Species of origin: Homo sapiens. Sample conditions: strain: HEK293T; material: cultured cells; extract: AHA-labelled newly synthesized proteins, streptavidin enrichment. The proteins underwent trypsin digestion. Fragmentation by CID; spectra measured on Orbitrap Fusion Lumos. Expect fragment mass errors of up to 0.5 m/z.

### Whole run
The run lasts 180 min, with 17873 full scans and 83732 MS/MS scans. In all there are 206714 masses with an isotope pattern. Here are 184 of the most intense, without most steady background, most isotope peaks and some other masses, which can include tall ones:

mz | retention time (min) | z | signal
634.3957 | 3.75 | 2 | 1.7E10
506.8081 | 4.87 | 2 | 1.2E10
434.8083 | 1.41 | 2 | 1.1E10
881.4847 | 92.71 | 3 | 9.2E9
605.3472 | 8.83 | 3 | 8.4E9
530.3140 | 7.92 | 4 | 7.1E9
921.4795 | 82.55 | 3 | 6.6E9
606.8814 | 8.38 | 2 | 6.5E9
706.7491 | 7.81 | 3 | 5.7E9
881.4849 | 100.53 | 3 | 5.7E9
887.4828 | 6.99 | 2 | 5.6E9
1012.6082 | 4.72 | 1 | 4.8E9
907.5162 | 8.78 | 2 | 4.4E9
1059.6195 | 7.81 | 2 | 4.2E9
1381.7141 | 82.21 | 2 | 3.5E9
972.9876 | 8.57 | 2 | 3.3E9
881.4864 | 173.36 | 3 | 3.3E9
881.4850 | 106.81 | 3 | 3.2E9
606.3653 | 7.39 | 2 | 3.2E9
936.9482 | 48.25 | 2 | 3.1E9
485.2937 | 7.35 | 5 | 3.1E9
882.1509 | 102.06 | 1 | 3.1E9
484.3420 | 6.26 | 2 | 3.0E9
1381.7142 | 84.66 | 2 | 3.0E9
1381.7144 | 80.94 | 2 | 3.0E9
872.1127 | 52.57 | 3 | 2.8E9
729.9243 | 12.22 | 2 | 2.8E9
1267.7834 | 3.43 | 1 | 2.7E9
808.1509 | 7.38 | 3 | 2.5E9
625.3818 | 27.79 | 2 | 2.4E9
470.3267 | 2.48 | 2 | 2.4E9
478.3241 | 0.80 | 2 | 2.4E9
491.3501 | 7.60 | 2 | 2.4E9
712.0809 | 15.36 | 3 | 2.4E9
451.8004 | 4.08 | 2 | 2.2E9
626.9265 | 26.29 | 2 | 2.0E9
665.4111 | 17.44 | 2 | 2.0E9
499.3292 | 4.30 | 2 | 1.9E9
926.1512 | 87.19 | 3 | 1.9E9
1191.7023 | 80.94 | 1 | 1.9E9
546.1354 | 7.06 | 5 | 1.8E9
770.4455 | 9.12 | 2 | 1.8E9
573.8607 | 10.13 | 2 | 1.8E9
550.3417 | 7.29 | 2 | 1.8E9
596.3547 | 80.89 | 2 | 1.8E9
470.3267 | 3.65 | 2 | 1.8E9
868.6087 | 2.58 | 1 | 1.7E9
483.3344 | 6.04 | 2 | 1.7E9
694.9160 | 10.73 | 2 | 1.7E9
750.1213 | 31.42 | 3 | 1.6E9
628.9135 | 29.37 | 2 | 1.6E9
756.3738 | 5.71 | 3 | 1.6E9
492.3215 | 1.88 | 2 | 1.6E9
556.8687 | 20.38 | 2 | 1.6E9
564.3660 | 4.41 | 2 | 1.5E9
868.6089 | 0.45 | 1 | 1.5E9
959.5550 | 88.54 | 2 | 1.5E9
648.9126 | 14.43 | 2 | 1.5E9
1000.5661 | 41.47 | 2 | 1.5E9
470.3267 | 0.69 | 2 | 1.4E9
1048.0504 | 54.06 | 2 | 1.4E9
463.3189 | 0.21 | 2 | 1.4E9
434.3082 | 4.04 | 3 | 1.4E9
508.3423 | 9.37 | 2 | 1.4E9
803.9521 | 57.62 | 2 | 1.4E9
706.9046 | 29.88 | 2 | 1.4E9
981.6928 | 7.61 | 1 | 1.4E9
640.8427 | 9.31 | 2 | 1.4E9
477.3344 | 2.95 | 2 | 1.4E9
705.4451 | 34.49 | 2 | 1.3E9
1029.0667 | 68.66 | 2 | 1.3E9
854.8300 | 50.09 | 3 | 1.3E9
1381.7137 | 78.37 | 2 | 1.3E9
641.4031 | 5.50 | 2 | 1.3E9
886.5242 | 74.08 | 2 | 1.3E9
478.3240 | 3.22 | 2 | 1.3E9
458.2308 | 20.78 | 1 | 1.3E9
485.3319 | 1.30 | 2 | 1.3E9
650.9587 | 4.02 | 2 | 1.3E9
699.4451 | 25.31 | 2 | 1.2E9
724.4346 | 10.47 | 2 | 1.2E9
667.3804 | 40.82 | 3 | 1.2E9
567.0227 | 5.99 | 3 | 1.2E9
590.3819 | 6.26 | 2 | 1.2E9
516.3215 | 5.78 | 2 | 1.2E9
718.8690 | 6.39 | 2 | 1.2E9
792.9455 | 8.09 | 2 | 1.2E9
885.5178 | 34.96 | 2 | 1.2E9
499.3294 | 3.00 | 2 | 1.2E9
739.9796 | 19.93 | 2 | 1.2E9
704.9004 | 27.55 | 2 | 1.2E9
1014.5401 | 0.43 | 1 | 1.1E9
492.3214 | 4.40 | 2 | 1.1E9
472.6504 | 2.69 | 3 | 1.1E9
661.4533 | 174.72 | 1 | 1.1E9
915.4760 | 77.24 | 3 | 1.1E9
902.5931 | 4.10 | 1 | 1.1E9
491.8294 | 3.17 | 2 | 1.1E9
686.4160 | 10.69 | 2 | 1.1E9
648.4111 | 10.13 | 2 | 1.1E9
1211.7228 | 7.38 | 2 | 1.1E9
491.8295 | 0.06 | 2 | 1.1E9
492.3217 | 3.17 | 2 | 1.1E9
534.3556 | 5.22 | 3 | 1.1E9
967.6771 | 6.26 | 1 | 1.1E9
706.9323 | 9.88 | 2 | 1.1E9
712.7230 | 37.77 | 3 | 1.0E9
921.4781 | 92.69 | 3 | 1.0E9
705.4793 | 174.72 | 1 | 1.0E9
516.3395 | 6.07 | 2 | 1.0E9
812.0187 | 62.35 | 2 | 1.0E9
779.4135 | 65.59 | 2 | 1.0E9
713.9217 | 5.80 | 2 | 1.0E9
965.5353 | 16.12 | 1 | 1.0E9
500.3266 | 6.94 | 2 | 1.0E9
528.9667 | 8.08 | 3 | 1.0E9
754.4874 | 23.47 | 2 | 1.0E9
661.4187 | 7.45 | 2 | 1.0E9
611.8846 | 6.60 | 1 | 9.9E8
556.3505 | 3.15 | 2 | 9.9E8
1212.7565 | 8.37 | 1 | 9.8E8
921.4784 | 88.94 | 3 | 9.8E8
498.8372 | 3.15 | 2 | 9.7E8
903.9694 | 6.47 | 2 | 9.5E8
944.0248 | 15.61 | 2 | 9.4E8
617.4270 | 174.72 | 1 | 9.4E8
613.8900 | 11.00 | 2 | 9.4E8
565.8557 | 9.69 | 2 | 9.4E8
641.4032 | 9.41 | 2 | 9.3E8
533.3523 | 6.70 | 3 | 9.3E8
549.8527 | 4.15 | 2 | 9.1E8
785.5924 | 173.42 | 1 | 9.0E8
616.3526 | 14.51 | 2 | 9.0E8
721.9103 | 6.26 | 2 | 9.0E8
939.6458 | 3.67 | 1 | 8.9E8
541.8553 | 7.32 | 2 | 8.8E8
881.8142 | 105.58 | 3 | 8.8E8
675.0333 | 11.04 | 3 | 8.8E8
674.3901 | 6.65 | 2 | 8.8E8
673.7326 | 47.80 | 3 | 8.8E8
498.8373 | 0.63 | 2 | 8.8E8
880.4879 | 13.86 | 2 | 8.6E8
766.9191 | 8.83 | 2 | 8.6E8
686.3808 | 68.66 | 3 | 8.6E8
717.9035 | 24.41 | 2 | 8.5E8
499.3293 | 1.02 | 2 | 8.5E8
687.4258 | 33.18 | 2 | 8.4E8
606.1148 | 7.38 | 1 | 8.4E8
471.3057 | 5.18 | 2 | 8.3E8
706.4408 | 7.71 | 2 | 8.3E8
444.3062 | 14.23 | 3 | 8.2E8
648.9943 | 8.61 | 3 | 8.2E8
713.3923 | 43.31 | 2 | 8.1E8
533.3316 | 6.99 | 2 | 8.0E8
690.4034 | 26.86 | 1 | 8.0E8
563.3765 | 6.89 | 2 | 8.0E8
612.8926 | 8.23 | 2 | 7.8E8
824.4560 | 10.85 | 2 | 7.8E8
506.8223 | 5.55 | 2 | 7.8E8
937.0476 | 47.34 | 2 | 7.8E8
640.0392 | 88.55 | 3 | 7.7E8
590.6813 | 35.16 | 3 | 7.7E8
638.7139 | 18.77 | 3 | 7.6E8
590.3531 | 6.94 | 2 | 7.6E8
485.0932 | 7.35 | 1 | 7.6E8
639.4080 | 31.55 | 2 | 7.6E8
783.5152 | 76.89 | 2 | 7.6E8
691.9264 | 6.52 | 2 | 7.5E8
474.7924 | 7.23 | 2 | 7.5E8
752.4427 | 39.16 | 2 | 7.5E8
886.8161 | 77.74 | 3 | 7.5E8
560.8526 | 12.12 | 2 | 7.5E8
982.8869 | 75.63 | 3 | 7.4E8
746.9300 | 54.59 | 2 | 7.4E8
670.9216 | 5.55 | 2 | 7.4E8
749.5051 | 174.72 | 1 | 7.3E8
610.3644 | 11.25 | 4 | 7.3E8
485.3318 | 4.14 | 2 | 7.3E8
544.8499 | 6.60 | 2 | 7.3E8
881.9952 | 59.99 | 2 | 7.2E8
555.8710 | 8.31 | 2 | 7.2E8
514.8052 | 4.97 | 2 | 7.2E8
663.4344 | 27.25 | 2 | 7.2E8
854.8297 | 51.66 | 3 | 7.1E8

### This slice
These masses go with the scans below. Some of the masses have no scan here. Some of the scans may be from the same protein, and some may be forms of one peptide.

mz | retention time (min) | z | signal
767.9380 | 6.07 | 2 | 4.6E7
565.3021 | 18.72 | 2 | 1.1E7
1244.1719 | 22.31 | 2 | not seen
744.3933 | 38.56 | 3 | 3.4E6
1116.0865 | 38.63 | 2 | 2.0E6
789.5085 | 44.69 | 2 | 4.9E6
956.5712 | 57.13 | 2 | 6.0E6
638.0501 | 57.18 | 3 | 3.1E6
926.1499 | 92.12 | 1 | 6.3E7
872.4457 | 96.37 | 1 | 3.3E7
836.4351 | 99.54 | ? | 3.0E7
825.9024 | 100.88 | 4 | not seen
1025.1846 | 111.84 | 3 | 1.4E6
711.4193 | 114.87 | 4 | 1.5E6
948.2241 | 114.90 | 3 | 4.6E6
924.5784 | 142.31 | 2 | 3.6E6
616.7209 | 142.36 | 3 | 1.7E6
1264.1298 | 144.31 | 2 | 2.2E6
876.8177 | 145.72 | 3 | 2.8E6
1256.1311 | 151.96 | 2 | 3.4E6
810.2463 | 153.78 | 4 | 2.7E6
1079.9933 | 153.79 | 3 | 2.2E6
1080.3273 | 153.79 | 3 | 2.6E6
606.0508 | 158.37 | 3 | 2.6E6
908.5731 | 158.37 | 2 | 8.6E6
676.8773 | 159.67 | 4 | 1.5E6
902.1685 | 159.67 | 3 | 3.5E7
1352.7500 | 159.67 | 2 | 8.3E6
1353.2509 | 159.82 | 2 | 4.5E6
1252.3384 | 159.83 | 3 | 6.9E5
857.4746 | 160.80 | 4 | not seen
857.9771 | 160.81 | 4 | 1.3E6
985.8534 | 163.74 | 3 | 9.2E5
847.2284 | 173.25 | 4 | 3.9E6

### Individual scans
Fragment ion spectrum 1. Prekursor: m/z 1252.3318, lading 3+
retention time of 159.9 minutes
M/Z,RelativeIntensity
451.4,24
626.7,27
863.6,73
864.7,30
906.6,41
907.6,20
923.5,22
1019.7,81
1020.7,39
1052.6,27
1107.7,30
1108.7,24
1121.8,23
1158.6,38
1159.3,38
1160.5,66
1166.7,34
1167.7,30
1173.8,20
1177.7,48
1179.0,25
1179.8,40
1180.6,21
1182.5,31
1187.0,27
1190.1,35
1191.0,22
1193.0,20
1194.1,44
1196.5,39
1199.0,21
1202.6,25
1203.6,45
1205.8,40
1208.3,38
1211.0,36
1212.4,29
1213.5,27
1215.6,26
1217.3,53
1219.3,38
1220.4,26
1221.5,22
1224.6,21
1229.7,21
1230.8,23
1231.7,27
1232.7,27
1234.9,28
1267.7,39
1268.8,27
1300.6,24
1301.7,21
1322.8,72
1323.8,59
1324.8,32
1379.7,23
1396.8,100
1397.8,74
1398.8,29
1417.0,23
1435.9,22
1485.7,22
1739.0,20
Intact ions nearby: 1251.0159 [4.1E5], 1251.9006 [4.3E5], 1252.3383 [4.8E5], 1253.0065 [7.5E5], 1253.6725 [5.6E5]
Peak assignments:
y1 451.4
y8^2+ 626.7
y5 863.6
y5 isotope 864.7
b18^2+ 1160.5
y18^2+ 1179.8
b19-H2O^2+ 1208.3
b19^2+ 1217.3
y9 1322.8
y9 isotope 1323.8
b10-H2O 1379.7
y10 1435.9
b13-H2O 1739.0
Peptide call: (tmtpro)-SSLN(deam)TVIFTEPDFSYLEALAPYQPLAMK(tmtpro) (60%); or (tmtpro)-SSLNTVIFTEPDFSYLEALAPYQPLAMK(tmtpro) at M+1 (25%)
Deamidation and a 13C precursor both add about 1 Da.
From: Integrator complex subunit 9 (INTS9, Q9NV88)

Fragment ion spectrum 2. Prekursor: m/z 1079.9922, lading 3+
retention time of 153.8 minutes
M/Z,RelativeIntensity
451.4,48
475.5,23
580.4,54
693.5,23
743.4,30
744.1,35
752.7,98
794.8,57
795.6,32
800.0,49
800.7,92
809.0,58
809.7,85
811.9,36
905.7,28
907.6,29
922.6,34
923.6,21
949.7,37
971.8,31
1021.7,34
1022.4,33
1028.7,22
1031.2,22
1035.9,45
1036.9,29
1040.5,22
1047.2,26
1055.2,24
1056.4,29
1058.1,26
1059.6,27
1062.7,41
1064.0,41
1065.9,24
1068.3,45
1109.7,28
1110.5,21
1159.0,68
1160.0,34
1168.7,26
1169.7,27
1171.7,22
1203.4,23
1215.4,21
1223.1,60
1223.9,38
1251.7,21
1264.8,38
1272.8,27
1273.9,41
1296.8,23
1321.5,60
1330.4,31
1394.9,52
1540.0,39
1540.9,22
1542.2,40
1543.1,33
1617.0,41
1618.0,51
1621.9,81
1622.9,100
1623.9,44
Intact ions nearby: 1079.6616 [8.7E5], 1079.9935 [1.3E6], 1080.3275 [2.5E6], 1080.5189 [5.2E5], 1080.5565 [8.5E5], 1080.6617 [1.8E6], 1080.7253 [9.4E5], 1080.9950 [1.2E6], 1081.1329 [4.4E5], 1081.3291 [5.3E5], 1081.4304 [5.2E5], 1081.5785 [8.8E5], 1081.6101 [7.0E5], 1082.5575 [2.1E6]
Peak assignments:
y1 451.4
b3^2+ 475.5
y2 580.4
y3 693.5
b9^2+ 752.7
b10^2+ 809.0
y11^2+ 811.9
y5 922.6
y5 isotope 923.6
b3 949.7
b13^2+ 971.8
y6 1021.7
b4-H2O 1028.7
y16-H2O^2+ 1031.2
b14^2+ 1035.9
y16^2+ 1040.5
b16^2+ 1159.0
y7 1168.7
b17^2+ 1223.1
b6 1272.8
y8 1296.8
b10 1617.0
b10 isotope 1618.0
y11 1621.9
y11 isotope 1622.9
Peptide call: (tmtpro)-VLK(tmtpro)PLLSGSIPVEQFVQTLEK(tmtpro) (99%)
From: Integrator complex subunit 9 (INTS9, Q9NV88)

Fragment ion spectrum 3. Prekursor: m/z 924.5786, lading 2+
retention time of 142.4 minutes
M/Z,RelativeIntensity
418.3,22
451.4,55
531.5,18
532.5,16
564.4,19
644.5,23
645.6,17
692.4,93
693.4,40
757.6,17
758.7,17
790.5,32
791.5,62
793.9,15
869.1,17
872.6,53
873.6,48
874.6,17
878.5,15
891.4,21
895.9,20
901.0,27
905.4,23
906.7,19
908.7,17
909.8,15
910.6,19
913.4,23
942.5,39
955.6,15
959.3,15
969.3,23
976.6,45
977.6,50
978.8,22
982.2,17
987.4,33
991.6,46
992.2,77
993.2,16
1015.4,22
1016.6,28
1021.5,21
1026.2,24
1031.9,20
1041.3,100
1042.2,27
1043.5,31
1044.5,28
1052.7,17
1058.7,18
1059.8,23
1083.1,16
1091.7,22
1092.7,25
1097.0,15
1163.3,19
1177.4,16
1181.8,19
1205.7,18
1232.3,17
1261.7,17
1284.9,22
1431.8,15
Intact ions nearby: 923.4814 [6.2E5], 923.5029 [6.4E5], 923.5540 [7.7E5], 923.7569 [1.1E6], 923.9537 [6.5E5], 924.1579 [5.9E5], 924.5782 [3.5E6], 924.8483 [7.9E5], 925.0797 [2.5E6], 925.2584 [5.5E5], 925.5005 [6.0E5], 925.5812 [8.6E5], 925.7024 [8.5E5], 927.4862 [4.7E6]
Peak assignments:
b1 418.3
y1 451.4
b2 531.5
y2 564.4
b3 644.5
b4 757.6
y4 790.5
b5 872.6
y5 976.6
b6 1058.7
y6 1091.7
Peptide call: (tmtpro)-LLLIDWPELK(tmtpro) (99%)
From: Structural maintenance of chromosomes flexible hinge domain-containing protein 1 (SMCHD1, A6NHR9)

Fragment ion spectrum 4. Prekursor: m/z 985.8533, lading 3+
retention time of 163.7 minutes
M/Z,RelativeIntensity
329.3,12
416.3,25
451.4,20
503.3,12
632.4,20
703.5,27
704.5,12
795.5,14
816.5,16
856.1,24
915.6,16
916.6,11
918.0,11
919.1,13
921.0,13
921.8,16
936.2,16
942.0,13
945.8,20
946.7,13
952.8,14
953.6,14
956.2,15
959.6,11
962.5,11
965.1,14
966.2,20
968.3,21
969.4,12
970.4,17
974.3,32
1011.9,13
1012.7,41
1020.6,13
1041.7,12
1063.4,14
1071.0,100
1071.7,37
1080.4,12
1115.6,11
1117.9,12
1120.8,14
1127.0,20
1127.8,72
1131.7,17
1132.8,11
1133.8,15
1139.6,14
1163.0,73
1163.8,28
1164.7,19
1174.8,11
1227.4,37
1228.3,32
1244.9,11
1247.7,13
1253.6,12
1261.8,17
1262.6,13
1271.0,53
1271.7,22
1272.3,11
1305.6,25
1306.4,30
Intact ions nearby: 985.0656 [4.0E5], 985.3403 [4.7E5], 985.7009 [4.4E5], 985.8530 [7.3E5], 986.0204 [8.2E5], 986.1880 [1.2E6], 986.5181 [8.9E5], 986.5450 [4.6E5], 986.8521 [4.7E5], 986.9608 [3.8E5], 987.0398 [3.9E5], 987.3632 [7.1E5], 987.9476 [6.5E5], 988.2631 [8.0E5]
Peak assignments:
y3 329.3
y4 416.3
y5 503.3
y6 632.4
y7 703.5
y7 isotope 704.5
b4 795.5
y8 816.5
y9 915.6
y9 isotope 916.6
b14^2+ 921.0
b17^2+ 1071.0
y11 1115.6
b19^2+ 1163.0
b20^2+ 1227.4
b21^2+ 1271.0
Peptide call: (tmtpro)-TLEFPFVNGSAEIMSLVLAESSPGR (90%)
From: Structural maintenance of chromosomes flexible hinge domain-containing protein 1 (SMCHD1, A6NHR9)

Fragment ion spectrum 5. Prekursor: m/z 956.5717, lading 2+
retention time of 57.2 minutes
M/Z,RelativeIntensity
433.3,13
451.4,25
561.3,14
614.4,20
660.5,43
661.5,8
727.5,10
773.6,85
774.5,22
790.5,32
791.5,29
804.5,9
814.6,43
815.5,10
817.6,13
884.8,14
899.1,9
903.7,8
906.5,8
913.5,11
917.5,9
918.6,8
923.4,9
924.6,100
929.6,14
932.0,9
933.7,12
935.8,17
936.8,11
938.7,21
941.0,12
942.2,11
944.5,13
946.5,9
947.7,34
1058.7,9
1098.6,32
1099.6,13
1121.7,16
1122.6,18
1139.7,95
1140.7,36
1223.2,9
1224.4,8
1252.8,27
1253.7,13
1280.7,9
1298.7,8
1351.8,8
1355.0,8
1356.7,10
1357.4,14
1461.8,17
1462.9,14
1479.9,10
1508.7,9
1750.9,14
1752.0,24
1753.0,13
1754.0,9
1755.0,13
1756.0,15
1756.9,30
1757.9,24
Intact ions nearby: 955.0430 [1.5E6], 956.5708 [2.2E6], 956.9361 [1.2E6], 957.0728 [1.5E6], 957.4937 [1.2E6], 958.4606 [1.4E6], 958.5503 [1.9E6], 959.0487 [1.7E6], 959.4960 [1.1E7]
Peak assignments:
b1 433.3
y1 451.4
b2 561.3
y2 614.4
b3 660.5
b3 isotope 661.5
y3 727.5
b4 773.6
b4 isotope 774.5
y4 814.6
y4 isotope 815.5
y5 929.6
p-H2O^2+ 947.7
b7 1098.6
b7 isotope 1099.6
y7-H2O 1121.7
y7-NH3 1122.6
y7 1139.7
y7 isotope 1140.7
y8 1252.8
y8 isotope 1253.7
b9-H2O 1280.7
b9 1298.7
y9 1351.8
b10 1461.8
y10 1479.9
Peptide call: (tmtpro)-QQVLPLDSIYK(tmtpro) (99%)
From: Structural maintenance of chromosomes flexible hinge domain-containing protein 1 (SMCHD1, A6NHR9)

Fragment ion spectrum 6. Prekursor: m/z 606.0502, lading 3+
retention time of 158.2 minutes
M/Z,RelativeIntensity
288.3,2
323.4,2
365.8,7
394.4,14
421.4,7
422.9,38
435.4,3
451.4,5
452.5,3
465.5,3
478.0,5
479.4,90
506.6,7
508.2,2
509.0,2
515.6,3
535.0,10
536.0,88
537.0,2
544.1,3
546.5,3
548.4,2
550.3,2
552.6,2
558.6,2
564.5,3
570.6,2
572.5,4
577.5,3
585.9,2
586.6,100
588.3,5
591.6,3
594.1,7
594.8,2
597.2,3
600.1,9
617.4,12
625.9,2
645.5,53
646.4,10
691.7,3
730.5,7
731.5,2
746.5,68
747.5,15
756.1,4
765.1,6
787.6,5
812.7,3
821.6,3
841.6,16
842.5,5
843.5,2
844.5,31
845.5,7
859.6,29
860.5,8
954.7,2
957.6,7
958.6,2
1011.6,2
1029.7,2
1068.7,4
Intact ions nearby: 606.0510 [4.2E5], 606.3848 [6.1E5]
Peak assignments:
y2 288.3
b6^2+ 394.4
b7^2+ 422.9
y3 435.4
b8^2+ 479.4
y9^2+ 515.6
y10-H2O^2+ 535.0
b9^2+ 536.0
y10^2+ 544.1
b3 546.5
y4 548.4
b10^2+ 586.6
p-H2O^3+ 600.1
b4 617.4
y5 645.5
y5 isotope 646.4
b5 730.5
b5 isotope 731.5
y6 746.5
y6 isotope 747.5
b13^2+ 765.1
b6 787.6
b14^2+ 821.6
y7-H2O 841.6
b7 844.5
b7 isotope 845.5
y7 859.6
y7 isotope 860.5
b8 957.6
b8 isotope 958.6
y9-H2O 1011.6
y9 1029.7
y10-H2O 1068.7
Peptide call: (tmtpro)-IAGALGGLLTPLFLR (99%)
From: Transmembrane protein 161A (TMEM161A, Q9NX61)

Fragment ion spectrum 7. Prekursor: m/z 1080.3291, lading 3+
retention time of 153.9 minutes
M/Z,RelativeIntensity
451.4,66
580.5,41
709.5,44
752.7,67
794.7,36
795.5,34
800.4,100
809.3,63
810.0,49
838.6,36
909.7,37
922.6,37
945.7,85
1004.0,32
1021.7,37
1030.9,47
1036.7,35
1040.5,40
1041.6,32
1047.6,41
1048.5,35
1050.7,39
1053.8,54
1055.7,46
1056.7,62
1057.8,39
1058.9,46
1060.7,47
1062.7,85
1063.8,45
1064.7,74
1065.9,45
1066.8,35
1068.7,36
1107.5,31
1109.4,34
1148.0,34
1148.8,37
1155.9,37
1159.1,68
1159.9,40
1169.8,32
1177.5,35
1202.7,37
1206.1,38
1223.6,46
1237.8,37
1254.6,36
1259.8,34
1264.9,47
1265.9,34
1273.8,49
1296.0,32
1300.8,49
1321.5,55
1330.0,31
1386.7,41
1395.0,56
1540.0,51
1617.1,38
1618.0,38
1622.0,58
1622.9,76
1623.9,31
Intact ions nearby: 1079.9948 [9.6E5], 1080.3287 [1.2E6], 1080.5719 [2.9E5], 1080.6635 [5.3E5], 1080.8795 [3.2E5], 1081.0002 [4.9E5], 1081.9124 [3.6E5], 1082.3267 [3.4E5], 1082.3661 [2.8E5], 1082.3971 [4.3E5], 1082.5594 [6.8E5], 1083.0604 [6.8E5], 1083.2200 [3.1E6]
Peak assignments:
y1 451.4
y2 or b5^2+ 580.5
b9^2+ 752.7
y4 794.7
b10^2+ 809.3
y5 922.6
y20^3+ 945.7
y6 1021.7
y16^2+ 1040.5
b15^2+ 1109.4
b16^2+ 1159.1
b18^2+ 1273.8
b19^2+ 1330.0
b10 1617.1
b10 isotope 1618.0
y11 1622.0
Peptide call: (tmtpro)-VLK(tmtpro)PLLSGSIPVEQFVQTLEK(tmtpro) at M+1 (40%); or (tmtpro)-VLK(tmtpro)PLLSGSIPVEQ(deam)FVQTLEK(tmtpro) (20%)
Deamidation and a 13C precursor both add about 1 Da.
From: Integrator complex subunit 9 (INTS9, Q9NV88), if the peptide is right

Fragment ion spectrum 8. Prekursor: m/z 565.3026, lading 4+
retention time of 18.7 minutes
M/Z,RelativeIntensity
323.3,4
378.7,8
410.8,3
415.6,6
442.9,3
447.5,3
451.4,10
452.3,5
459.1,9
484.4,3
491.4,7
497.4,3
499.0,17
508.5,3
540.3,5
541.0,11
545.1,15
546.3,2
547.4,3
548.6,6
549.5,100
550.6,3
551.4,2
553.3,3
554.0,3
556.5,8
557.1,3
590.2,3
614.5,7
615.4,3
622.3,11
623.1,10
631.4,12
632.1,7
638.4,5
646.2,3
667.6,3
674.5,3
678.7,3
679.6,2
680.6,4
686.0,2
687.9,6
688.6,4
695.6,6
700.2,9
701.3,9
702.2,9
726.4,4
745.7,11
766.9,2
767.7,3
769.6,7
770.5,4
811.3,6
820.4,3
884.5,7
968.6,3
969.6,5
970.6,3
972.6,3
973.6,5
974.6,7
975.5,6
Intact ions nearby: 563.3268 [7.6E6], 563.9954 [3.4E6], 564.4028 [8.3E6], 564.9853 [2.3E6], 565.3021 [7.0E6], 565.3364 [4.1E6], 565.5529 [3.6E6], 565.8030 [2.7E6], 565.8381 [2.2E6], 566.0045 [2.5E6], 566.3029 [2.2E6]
Peak assignments: no ion series assigned
Peptide call: no confident match

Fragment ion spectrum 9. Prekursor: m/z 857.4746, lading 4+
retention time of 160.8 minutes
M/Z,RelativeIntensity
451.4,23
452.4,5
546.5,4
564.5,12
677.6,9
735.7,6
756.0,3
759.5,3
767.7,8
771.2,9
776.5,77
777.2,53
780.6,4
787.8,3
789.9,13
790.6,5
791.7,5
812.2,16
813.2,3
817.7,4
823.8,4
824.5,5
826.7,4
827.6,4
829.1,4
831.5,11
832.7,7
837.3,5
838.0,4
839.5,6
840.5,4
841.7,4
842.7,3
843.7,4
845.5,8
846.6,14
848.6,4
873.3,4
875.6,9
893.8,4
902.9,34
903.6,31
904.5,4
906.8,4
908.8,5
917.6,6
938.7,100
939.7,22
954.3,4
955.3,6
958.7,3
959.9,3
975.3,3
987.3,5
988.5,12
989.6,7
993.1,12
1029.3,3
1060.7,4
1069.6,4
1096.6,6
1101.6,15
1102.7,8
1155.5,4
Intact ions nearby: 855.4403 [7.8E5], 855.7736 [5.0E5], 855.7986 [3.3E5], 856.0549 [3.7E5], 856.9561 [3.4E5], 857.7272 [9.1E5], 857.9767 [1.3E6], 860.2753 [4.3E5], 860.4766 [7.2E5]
Peak assignments:
y1 451.4
y1 isotope 452.4
y2 564.5
y3 677.6
y4 776.5
b12^2+ 789.9
y13^2+ 812.2
b13^2+ 846.6
b14^2+ 902.9
b15^2+ 938.7
Peptide call: (tmtpro)-AGLGPGDFDWEELLAPPAPGQDLVILK(tmtpro) (90%)
From: ATPase PAAT (PAAT, Q9H8K7)

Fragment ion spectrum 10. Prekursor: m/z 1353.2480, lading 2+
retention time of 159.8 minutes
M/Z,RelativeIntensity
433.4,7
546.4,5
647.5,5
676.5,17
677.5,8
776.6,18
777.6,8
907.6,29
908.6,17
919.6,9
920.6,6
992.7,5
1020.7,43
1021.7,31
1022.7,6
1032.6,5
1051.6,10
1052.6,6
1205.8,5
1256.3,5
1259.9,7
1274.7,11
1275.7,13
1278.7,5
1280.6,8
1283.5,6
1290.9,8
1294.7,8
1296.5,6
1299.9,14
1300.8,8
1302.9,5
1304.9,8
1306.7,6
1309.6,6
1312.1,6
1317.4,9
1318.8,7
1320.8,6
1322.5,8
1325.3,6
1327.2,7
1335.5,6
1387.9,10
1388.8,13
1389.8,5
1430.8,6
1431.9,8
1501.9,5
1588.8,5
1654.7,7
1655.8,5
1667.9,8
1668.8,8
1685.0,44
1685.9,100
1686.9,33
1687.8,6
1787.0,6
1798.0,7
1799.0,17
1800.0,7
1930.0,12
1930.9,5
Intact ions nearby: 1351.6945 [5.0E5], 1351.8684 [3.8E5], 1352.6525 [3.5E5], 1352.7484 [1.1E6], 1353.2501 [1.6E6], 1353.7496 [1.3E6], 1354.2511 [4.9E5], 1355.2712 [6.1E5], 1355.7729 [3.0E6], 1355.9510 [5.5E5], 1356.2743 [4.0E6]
Peak assignments:
b1 433.4
b2 546.4
b3 647.5
y6 676.5
y6 isotope 677.5
b4 776.6
b4 isotope 777.6
b5 907.6
b5 isotope 908.6
y9 919.6
y9 isotope 920.6
a6 992.7
b6 1020.7
b6 isotope 1021.7
y10 1032.6
y12 1275.7
b9-H2O 1299.9
y13 1388.8
y13 isotope 1389.8
b10 1430.8
y14 1501.9
y15 1588.8
y16-H2O 1667.9
y16-H2O isotope 1668.8
y16 1685.9
y16 isotope 1686.9
b13 1787.0
y17 1799.0
y17 isotope 1800.0
y18 1930.0
y18 isotope 1930.9
Peptide call: (tmtpro)-QLTEMLPSILNQ(deam)LGADSLTSLR (60%); or (tmtpro)-QLTEMLPSILN(deam)QLGADSLTSLR (30%)
From: Transcription factor BTF3 (BTF3, P20290)

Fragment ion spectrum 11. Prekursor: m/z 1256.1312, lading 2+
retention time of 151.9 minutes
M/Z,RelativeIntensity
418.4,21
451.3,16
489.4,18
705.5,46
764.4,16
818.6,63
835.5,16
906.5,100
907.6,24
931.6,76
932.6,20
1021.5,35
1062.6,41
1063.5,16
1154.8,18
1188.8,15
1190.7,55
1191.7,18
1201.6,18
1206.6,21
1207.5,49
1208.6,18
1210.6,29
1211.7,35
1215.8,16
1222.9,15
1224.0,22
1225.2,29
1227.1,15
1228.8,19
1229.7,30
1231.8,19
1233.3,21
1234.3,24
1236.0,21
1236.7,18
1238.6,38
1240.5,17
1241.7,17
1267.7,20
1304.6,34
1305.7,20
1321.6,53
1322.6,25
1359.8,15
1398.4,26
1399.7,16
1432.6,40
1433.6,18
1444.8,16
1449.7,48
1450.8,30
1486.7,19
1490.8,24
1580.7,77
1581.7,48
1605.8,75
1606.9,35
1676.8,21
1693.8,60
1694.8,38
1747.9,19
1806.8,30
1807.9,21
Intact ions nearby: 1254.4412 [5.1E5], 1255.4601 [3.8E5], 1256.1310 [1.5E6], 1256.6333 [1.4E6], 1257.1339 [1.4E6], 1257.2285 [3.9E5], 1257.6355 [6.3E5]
Peak assignments:
b1 418.4
b2 489.4
b4 705.5
y6 764.4
b5 818.6
y7 835.5
y8 906.5
y8 isotope 907.6
b6 931.6
b6 isotope 932.6
y9 1021.5
b7 1062.6
b7 isotope 1063.5
b8 1190.7
b8 isotope 1191.7
y10 1207.5
y10 isotope 1208.6
b9 1304.6
b9 isotope 1305.7
y11 1321.6
y11 isotope 1322.6
y12 1449.7
y12 isotope 1450.8
b10 1490.8
y13 1580.7
y13 isotope 1581.7
b11 1605.8
b11 isotope 1606.9
b12 or y14-NH3 1676.8
y14 1693.8
y14 isotope 1694.8
b13 1747.9
y15 1806.8
y15 isotope 1807.9
Peptide call: (tmtpro)-LASEILMQNWDAAMEDLTR (99%)
From: Eukaryotic translation initiation factor 3 subunit E (EIF3E, P60228)

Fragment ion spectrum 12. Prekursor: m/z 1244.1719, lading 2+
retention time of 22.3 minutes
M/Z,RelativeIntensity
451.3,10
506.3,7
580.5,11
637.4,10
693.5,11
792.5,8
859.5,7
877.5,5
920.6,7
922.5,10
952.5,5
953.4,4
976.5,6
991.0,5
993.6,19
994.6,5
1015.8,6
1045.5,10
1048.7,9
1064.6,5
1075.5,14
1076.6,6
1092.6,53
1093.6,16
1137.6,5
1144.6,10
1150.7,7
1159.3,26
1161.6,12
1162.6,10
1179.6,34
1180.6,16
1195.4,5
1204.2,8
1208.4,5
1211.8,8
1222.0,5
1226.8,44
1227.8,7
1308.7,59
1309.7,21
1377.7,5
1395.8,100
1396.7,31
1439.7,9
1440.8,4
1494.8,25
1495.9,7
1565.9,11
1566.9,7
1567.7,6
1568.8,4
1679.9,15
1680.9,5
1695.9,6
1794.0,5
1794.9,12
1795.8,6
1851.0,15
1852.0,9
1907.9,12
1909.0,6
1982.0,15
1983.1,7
Peak assignments:
y1 451.3
b5 506.3
y2 580.5
b6 637.4
y3 693.5
y4 792.5
y5 920.6
b9 922.5
b10-NH3 976.5
b10 993.6
b10 isotope 994.6
y6 1048.7
a11 1064.6
b11-NH3 1075.5
b11-NH3 isotope 1076.6
b11 1092.6
b11 isotope 1093.6
y18^2+ 1159.3
b12-H2O 1161.6
b12 1179.6
b12 isotope 1180.6
y7 1211.8
y8 1308.7
y8 isotope 1309.7
y9-H2O 1377.7
y9 1395.8
y9 isotope 1396.7
b14 1439.7
b14 isotope 1440.8
y10 1494.8
y10 isotope 1495.9
y11 1565.9
y11 isotope 1566.9
b15 1567.7
b15 isotope 1568.8
y12 1679.9
y12 isotope 1680.9
b16 1695.9
y13 1794.0
b17 1794.9
b17 isotope 1795.8
y14 1851.0
y14 isotope 1852.0
b18 1907.9
b18 isotope 1909.0
y15 1982.0
y15 isotope 1983.1
Peptide call: LGHVVMGNNAVSPYQQVIEK(tmtpro) (99%)
From: Eukaryotic translation initiation factor 3 subunit E (EIF3E, P60228)

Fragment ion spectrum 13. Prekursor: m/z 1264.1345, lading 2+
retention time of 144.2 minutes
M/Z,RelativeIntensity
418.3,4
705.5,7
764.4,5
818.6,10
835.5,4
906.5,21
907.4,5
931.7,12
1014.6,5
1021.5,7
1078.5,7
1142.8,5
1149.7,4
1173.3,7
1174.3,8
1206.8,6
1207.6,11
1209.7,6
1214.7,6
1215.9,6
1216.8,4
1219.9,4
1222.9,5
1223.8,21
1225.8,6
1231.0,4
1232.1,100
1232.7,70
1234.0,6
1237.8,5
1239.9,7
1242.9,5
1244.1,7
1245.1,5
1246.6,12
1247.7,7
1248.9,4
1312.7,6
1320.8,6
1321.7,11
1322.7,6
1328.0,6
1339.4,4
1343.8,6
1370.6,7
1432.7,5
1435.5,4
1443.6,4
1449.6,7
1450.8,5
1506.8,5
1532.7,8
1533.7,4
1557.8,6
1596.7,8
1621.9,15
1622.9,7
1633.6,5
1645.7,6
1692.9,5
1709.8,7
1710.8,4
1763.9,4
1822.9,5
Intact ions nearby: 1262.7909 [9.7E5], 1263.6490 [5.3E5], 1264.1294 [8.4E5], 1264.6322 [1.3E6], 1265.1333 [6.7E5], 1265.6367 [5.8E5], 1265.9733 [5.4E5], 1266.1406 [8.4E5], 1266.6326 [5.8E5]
Against scan 11, the neutral mass is about 16.01 Da heavier. Shared peaks include that scan's b5, b6, y6, y7, y8, y9, y10 and y11. Moved by the same mass: that scan's b7 to 1078.5, b8 to 1206.8, b9 to 1320.8, b10 to 1506.8, b11 to 1621.9.
Peak assignments:
b1 418.3
b4 705.5
y6 764.4
b5 818.6
y7 835.5
y8 906.5
y8 isotope 907.4
b6 931.7
y9 1021.5
b7 1078.5
b8 1206.8
y10 1207.6
b9 1320.8
y11 1321.7
y11 isotope 1322.7
y12-NH3 1432.7
b10 1506.8
y13 1596.7
b11 1621.9
b11 isotope 1622.9
b12 1692.9
y14 1709.8
y14 isotope 1710.8
b13 1763.9
y15 1822.9
Peptide call: (tmtpro)-LASEILM(ox)QNWDAAMEDLTR (90%)
From: Eukaryotic translation initiation factor 3 subunit E (EIF3E, P60228)

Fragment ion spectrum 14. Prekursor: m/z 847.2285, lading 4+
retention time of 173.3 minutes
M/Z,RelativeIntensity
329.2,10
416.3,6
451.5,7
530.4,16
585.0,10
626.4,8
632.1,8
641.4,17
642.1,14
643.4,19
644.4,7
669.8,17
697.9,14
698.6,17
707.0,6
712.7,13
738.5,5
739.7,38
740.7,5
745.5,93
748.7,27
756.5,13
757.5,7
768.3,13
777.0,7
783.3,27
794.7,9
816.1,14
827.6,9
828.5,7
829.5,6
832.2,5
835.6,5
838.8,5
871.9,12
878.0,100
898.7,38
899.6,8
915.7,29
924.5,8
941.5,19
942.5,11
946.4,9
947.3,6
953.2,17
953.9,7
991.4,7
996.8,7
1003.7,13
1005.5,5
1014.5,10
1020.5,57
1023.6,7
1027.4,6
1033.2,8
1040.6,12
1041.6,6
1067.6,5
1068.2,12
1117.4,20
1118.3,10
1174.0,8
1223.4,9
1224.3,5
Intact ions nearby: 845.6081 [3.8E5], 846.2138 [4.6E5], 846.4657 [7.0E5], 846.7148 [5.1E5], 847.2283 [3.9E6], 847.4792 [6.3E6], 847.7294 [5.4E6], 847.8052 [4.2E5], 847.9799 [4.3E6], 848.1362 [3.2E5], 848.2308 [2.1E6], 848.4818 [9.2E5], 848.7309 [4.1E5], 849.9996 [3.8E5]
Peak assignments:
y3 329.2
y4 416.3
y5 530.4
b7^2+ 585.0
y6-NH3 626.4
b8^2+ 641.4
y6 643.4
y6 isotope 644.4
b15^3+ 669.8
b9^2+ 697.9
b17^3+ 745.5
b10^2+ 748.7
y7 756.5
y7 isotope 757.5
b11^2+ 777.0
b19^3+ 816.1
y8 827.6
b21^3+ 878.0
b13^2+ 898.7
y9-NH3 924.5
y9 941.5
y9 isotope 942.5
y18^2+ 946.4
y19^2+ 996.8
b15^2+ 1003.7
y10-NH3 1023.6
y10 1040.6
y10 isotope 1041.6
b16^2+ 1067.6
b17^2+ 1117.4
b18^2+ 1174.0
b19^2+ 1223.4
Peptide call: (tmtpro)-HAFEIIH(ox)LLTGENPLQVLVNAIINSGPR (40%); or (tmtpro)-H(ox)AFEIIHLLTGENPLQVLVNAIINSGPR (30%)
Localization is not certain.
From: Small ribosomal subunit protein uS7 (RPS5, P46782), if the peptide is right

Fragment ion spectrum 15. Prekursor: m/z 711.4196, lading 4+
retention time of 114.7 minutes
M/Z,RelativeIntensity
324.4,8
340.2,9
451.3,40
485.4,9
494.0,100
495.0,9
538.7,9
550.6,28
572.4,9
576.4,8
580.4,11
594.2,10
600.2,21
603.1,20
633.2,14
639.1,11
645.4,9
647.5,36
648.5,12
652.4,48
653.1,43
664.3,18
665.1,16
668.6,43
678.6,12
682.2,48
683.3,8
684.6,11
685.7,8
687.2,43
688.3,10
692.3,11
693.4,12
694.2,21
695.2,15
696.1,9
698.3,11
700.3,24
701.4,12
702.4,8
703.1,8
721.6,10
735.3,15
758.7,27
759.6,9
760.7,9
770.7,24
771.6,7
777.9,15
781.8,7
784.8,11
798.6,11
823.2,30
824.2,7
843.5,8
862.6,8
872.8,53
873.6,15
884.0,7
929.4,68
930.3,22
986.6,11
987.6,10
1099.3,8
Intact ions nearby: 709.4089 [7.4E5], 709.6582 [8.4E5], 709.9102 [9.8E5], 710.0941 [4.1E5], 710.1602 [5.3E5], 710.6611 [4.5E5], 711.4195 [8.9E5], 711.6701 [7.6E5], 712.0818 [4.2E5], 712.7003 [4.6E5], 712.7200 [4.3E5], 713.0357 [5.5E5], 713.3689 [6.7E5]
Peak assignments:
y3^2+ 324.4
y1 451.3
y6^2+ 494.0
y2 or y7^2+ 550.6
b3 633.2
y3 647.5
y3 isotope 648.5
b11^2+ 758.7
y11^2+ 770.7
b12^2+ 823.2
b5-NH3 843.5
b13^2+ 872.8
y13^2+ 884.0
b14^2+ 929.4
y6 986.6
Peptide call: (tmtpro)-TNILNSEQVIVEVLPNQPVK(tmtpro) (99%)
From: Structural maintenance of chromosomes flexible hinge domain-containing protein 1 (SMCHD1, A6NHR9)

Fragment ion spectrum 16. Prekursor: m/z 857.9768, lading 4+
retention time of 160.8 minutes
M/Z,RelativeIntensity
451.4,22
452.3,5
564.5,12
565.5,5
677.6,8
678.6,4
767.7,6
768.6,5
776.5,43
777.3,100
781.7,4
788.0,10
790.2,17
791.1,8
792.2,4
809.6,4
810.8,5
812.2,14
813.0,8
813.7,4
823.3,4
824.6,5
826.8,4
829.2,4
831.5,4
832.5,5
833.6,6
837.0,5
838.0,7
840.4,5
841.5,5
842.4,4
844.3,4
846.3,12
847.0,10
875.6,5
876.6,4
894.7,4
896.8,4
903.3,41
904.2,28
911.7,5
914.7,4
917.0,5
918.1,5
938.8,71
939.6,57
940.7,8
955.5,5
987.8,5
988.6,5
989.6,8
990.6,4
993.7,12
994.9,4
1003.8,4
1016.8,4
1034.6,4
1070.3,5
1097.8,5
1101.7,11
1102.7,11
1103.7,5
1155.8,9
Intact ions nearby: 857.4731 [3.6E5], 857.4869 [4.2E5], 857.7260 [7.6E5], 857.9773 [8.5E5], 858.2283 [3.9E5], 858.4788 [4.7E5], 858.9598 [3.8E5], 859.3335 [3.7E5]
Peak assignments:
y1 451.4
y1 isotope 452.3
y2 564.5
y2 isotope 565.5
y3 677.6
y3 isotope 678.6
y4 776.5
b12^2+ 790.2
y13^2+ 812.2
b13^2+ 846.3
b14^2+ 903.3
b15^2+ 938.8
Peptide call: (tmtpro)-AGLGPGDFDWEELLAPPAPGQDLVILK(tmtpro) at M+2 (55%)
From: ATPase PAAT (PAAT, Q9H8K7), if the peptide is right

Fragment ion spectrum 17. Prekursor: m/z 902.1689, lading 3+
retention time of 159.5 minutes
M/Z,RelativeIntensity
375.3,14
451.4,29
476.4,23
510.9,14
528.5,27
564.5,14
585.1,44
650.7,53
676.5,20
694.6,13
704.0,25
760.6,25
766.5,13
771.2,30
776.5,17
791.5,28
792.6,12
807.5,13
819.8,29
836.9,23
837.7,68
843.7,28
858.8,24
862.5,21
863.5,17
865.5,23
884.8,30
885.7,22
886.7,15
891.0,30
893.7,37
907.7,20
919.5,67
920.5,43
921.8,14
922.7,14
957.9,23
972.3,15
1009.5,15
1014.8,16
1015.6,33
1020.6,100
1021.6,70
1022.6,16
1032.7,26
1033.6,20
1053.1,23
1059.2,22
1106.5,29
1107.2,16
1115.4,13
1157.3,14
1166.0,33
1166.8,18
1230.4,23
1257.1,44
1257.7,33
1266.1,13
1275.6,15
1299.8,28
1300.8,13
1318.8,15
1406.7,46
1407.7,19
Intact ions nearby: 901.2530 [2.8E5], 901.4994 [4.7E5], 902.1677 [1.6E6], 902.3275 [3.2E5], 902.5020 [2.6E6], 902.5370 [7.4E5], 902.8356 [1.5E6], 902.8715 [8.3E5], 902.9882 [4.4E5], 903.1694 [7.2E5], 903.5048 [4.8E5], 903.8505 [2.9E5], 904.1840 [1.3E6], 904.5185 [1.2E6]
Peak assignments:
y3 375.3
y4 476.4
y6 676.5
y13^2+ 694.6
b4 776.5
y7 791.5
y7 isotope 792.6
b12^2+ 836.9
y8 862.5
b13^2+ 893.7
b5 907.7
y9 919.5
y9 isotope 920.5
b15^2+ 957.9
b6 1020.6
b6 isotope 1021.6
y10 1032.7
y10 isotope 1033.6
b18^2+ 1115.4
b19^2+ 1166.0
b21-H2O^2+ 1257.1
b21^2+ 1266.1
b9-H2O 1299.8
Peptide call: (tmtpro)-QLTEMLPSILNQLGADSLTSLR (99%)
From: Transcription factor BTF3 (BTF3, P20290)

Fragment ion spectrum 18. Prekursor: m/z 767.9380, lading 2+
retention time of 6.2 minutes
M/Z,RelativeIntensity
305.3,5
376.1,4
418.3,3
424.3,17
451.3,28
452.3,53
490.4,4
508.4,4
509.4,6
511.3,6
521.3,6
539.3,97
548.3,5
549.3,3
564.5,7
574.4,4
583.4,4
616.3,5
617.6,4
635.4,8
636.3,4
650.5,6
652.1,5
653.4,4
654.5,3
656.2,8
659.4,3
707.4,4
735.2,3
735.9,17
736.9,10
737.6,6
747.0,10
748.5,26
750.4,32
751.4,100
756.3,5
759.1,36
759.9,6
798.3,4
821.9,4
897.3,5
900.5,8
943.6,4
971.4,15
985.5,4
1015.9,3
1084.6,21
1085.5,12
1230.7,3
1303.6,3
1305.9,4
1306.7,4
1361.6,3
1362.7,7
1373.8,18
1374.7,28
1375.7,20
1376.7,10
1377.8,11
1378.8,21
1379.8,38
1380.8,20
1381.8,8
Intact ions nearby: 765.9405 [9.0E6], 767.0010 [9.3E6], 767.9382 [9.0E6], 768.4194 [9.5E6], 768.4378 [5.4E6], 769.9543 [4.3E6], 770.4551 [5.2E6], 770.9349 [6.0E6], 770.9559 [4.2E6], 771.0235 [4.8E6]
Peak assignments:
y1 451.3
a3 508.4
y2 564.5
y3 635.4
y3 isotope 636.3
b4 650.5
p-H2O^2+ 759.1
b6 900.5
b7 971.4
b8 1084.6
b8 isotope 1085.5
Peptide call: (tmtpro)-GSSNSYAIK(tmtpro) (90%)
From: Small ribosomal subunit protein uS7 (RPS5, P46782)

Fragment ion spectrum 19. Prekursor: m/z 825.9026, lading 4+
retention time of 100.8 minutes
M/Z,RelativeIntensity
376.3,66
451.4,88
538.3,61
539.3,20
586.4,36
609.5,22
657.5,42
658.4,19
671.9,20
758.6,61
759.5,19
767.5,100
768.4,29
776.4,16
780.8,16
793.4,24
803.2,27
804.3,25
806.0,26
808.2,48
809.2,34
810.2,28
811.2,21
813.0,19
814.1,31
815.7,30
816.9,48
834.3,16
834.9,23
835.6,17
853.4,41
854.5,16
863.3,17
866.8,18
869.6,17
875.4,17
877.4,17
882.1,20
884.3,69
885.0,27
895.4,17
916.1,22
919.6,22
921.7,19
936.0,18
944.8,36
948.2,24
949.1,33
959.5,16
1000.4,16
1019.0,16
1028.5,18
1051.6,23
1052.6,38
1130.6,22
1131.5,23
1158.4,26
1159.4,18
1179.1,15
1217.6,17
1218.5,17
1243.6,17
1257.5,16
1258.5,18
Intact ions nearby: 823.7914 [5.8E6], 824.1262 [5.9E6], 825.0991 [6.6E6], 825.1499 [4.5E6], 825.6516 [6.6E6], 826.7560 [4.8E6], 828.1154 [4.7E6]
Peak assignments:
b1 376.3
y1 451.4
y2 538.3
y2 isotope 539.3
b3 586.4
y3 609.5
b4 657.5
b4 isotope 658.4
y9^2+ 671.9
b5 758.6
b5 isotope 759.5
b12^2+ 767.5
b13-H2O^2+ 808.2
b13^2+ 816.9
y5 853.4
y5 isotope 854.5
y13^2+ 884.3
y8 1243.6
Peptide call: (tmtpro)-APLATGEDDDDEVPDLVENFDEASK(tmtpro) at M+1 (85%)
From: Transcription factor BTF3 (BTF3, P20290)

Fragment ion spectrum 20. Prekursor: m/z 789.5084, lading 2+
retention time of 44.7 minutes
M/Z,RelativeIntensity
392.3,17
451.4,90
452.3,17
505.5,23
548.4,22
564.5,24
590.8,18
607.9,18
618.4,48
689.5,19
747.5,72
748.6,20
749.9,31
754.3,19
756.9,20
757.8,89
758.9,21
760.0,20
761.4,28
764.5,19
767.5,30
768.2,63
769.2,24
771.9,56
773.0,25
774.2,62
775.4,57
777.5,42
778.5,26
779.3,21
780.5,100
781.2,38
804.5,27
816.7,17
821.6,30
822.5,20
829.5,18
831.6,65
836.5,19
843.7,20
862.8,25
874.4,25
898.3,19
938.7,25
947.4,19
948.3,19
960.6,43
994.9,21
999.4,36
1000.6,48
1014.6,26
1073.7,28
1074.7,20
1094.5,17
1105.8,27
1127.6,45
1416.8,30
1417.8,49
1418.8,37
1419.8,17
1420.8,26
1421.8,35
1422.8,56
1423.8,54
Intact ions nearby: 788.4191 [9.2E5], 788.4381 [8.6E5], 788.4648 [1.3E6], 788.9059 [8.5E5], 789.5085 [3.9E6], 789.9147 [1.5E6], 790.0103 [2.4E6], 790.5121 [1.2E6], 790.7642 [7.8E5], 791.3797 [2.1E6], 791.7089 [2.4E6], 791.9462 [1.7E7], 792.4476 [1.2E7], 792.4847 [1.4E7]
Peak assignments:
b1 392.3
y1 451.4
y1 isotope 452.3
b2 505.5
y2 564.5
b3 618.4
b4 747.5
b4 isotope 748.6
p-H2O^2+ 780.5
b5 804.5
y5 831.6
y6 960.6
b7 1014.6
y7 1073.7
y7 isotope 1074.7
b8 1127.6
Peptide call: (tmtpro)-SIIEGPIIK(tmtpro) (99%)
From: Structural maintenance of chromosomes flexible hinge domain-containing protein 1 (SMCHD1, A6NHR9)

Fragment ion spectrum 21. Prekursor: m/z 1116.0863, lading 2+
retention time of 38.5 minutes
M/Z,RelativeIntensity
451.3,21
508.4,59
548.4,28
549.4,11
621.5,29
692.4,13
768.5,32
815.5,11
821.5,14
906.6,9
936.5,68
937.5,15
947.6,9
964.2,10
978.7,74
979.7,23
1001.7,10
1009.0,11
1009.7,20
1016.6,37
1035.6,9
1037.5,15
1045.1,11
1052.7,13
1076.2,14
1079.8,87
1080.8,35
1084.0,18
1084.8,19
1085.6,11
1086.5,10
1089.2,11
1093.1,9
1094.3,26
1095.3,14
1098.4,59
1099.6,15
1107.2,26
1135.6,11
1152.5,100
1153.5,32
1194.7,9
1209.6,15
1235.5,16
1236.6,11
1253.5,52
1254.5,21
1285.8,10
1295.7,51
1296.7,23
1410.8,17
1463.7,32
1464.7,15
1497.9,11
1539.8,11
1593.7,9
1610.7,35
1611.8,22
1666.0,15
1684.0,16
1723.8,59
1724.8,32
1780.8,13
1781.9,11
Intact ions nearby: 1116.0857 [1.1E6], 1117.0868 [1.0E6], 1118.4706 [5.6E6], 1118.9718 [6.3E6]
Peak assignments:
y1 451.3
y2 508.4
y3 621.5
b4 692.4
y4 768.5
b5 821.5
b6 936.5
b6 isotope 937.5
y6 978.7
y6 isotope 979.7
b7 1037.5
y7 1079.8
y7 isotope 1080.8
p-H2O^2+ 1107.2
b8 1152.5
b8 isotope 1153.5
y8 1194.7
b9-H2O 1235.5
b9-H2O isotope 1236.6
b9 1253.5
b9 isotope 1254.5
y9 1295.7
y9 isotope 1296.7
y10 1410.8
b11 1463.7
b11 isotope 1464.7
y11 1539.8
b12-NH3 1593.7
b12 1610.7
b12 isotope 1611.8
b13 1723.8
b13 isotope 1724.8
b14 1780.8
b14 isotope 1781.9
Peptide call: (tmtpro)-GSNEEDTDTPLFIGK(tmtpro) (99%)
From: Structural maintenance of chromosomes flexible hinge domain-containing protein 1 (SMCHD1, A6NHR9)

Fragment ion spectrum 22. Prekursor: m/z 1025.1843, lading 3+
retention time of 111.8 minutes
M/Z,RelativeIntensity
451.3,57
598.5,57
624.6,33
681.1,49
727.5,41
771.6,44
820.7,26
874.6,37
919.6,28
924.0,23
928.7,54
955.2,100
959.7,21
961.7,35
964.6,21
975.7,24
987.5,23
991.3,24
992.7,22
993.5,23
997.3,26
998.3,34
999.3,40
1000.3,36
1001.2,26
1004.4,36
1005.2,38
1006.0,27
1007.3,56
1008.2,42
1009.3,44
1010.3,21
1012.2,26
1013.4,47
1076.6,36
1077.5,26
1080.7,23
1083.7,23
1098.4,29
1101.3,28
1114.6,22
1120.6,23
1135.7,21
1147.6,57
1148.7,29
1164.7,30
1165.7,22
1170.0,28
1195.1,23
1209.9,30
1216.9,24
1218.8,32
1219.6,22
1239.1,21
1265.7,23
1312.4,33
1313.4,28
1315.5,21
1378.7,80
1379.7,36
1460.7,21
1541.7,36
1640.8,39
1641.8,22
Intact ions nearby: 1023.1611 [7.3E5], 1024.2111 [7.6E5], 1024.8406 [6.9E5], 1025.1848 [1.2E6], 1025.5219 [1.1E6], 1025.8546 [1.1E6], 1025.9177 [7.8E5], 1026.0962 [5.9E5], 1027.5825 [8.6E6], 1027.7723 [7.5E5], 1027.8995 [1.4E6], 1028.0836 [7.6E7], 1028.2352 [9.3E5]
Peak assignments:
y1 451.3
y2 598.5
y3 727.5
b10^2+ 771.6
y4 874.6
b13-H2O^2+ 919.6
b13^2+ 928.7
b14-H2O^2+ or y14^2+ 955.2
y5 961.7
b15^2+ 999.3
y6 1076.6
y6 isotope 1077.5
y7 1147.6
y7 isotope 1148.7
b7 1164.7
b7 isotope 1165.7
y8 1218.8
y8 isotope 1219.6
b8 1265.7
b20^2+ 1312.4
b9 1378.7
b9 isotope 1379.7
b10 1541.7
b11 1640.8
b11 isotope 1641.8
Peptide call: (tmtpro)-EIQDDMQTLYVNTAADSFEFK(tmtpro) (99%)
From: Structural maintenance of chromosomes flexible hinge domain-containing protein 1 (SMCHD1, A6NHR9)

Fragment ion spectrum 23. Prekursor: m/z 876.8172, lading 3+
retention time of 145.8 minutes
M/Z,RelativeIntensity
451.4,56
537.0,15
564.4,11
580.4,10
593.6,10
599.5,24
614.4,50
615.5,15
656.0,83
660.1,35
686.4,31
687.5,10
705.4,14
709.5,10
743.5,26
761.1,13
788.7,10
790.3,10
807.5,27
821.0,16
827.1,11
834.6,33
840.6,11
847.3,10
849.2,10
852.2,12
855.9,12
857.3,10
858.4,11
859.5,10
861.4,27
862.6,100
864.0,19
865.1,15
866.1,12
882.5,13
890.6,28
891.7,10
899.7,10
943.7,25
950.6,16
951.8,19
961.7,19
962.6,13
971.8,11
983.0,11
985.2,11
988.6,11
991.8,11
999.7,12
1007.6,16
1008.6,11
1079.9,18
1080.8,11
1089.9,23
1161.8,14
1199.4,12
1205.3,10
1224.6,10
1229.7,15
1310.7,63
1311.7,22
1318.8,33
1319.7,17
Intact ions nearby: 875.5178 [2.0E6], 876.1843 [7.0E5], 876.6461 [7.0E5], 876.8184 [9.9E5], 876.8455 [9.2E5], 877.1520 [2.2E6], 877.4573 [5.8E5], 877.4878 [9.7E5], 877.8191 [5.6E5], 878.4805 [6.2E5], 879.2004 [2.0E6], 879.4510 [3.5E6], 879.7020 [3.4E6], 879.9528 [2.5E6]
Peak assignments:
y1 451.4
b8^2+ 599.5
y2 614.4
y2 isotope 615.5
b9^2+ 656.0
y8^2+ 660.1
b3 686.4
b3 isotope 687.5
y3 743.5
b11^2+ 761.1
b12^2+ 834.6
b5 882.5
y4 890.6
y4 isotope 891.7
b14^2+ 943.7
y5 961.7
y5 isotope 962.6
b16^2+ 1089.9
b9 1310.7
b9 isotope 1311.7
y8 1318.8
y8 isotope 1319.7
Peptide call: (tmtpro)-YAFPVSNNLPLFAFEYK(tmtpro) (99%)
From: Phosphatidylinositol-3,5-bisphosphate 3-phosphatase MTMR2 (MTMR2, Q13614)

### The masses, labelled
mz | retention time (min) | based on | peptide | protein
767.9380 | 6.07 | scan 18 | (tmtpro)-GSSNSYAIK(tmtpro) | RPS5
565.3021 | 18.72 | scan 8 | no label | -
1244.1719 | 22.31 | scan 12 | LGHVVMGNNAVSPYQQVIEK(tmtpro) | EIF3E
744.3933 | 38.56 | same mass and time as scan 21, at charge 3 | (tmtpro)-GSNEEDTDTPLFIGK(tmtpro) | SMCHD1
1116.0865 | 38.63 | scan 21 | (tmtpro)-GSNEEDTDTPLFIGK(tmtpro) | SMCHD1
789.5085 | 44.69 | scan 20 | (tmtpro)-SIIEGPIIK(tmtpro) | SMCHD1
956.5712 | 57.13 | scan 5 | (tmtpro)-QQVLPLDSIYK(tmtpro) | SMCHD1
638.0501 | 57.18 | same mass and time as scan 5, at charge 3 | (tmtpro)-QQVLPLDSIYK(tmtpro) | SMCHD1
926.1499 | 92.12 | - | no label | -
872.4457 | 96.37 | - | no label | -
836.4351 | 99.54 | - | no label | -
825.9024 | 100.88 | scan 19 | (tmtpro)-APLATGEDDDDEVPDLVENFDEASK(tmtpro) at M+1 | BTF3
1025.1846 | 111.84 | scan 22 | (tmtpro)-EIQDDMQTLYVNTAADSFEFK(tmtpro) | SMCHD1
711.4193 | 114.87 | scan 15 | (tmtpro)-TNILNSEQVIVEVLPNQPVK(tmtpro) | SMCHD1
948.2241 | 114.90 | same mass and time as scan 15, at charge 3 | (tmtpro)-TNILNSEQVIVEVLPNQPVK(tmtpro) | SMCHD1
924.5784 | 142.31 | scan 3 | (tmtpro)-LLLIDWPELK(tmtpro) | SMCHD1
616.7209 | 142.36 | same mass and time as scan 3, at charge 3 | (tmtpro)-LLLIDWPELK(tmtpro) | SMCHD1
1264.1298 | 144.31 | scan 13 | (tmtpro)-LASEILM(ox)QNWDAAMEDLTR | EIF3E
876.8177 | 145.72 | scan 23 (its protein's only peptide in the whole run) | (tmtpro)-YAFPVSNNLPLFAFEYK(tmtpro) | MTMR2 (rests on one peptide)
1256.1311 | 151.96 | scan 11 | (tmtpro)-LASEILMQNWDAAMEDLTR | EIF3E
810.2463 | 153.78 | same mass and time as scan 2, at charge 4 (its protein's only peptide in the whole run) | (tmtpro)-VLK(tmtpro)PLLSGSIPVEQFVQTLEK(tmtpro) | INTS9 (rests on one peptide)
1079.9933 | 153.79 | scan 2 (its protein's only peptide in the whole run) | (tmtpro)-VLK(tmtpro)PLLSGSIPVEQFVQTLEK(tmtpro) | INTS9 (rests on one peptide)
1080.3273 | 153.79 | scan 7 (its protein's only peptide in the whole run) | (tmtpro)-VLK(tmtpro)PLLSGSIPVEQFVQTLEK(tmtpro) at M+1 (only a guess) | INTS9, if the peptide is right (rests on one peptide)
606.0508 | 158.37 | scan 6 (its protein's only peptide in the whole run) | (tmtpro)-IAGALGGLLTPLFLR | TMEM161A (rests on one peptide)
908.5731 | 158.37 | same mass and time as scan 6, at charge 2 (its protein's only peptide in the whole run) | (tmtpro)-IAGALGGLLTPLFLR | TMEM161A (rests on one peptide)
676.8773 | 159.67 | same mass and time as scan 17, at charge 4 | (tmtpro)-QLTEMLPSILNQLGADSLTSLR | BTF3
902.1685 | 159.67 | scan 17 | (tmtpro)-QLTEMLPSILNQLGADSLTSLR | BTF3
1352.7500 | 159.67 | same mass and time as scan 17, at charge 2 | (tmtpro)-QLTEMLPSILNQLGADSLTSLR | BTF3
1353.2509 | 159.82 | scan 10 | (tmtpro)-QLTEMLPSILNQ(deam)LGADSLTSLR (uncertain) | BTF3
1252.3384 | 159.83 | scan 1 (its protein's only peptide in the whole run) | (tmtpro)-SSLN(deam)TVIFTEPDFSYLEALAPYQPLAMK(tmtpro) (uncertain) | INTS9 (rests on one peptide)
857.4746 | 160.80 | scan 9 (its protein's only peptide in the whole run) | (tmtpro)-AGLGPGDFDWEELLAPPAPGQDLVILK(tmtpro) | PAAT (rests on one peptide)
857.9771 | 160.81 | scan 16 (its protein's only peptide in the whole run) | (tmtpro)-AGLGPGDFDWEELLAPPAPGQDLVILK(tmtpro) at M+2 (uncertain) | PAAT, if the peptide is right (rests on one peptide)
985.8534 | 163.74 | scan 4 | (tmtpro)-TLEFPFVNGSAEIMSLVLAESSPGR | SMCHD1
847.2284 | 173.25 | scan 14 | (tmtpro)-HAFEIIH(ox)LLTGENPLQVLVNAIINSGPR (only a guess) | RPS5, if the peptide is right

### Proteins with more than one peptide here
- Scans 1 and 2: 2 peptides of Integrator complex subunit 9 (INTS9, Q9NV88). These scans cover residues 415-442 and 580-600 of its 658 residues. Scan 7 may belong here too.
- Scans 3, 4, 5, 15, 20, 21 and 22: 7 peptides of Structural maintenance of chromosomes flexible hinge domain-containing protein 1 (SMCHD1, A6NHR9). These scans cover residues 394-414, 1257-1266, 1350-1358, 1471-1490, 1543-1557, 1560-1584 and 1771-1781 of its 2005 residues.
- Scans 10, 17 and 19: 2 peptides of Transcription factor BTF3 (BTF3, P20290). These scans cover residues 142-163 and 178-202 of its 206 residues.
- Scans 11, 12 and 13: 2 peptides of Eukaryotic translation initiation factor 3 subunit E (EIF3E, P60228). These scans cover residues 173-191 and 388-407 of its 445 residues.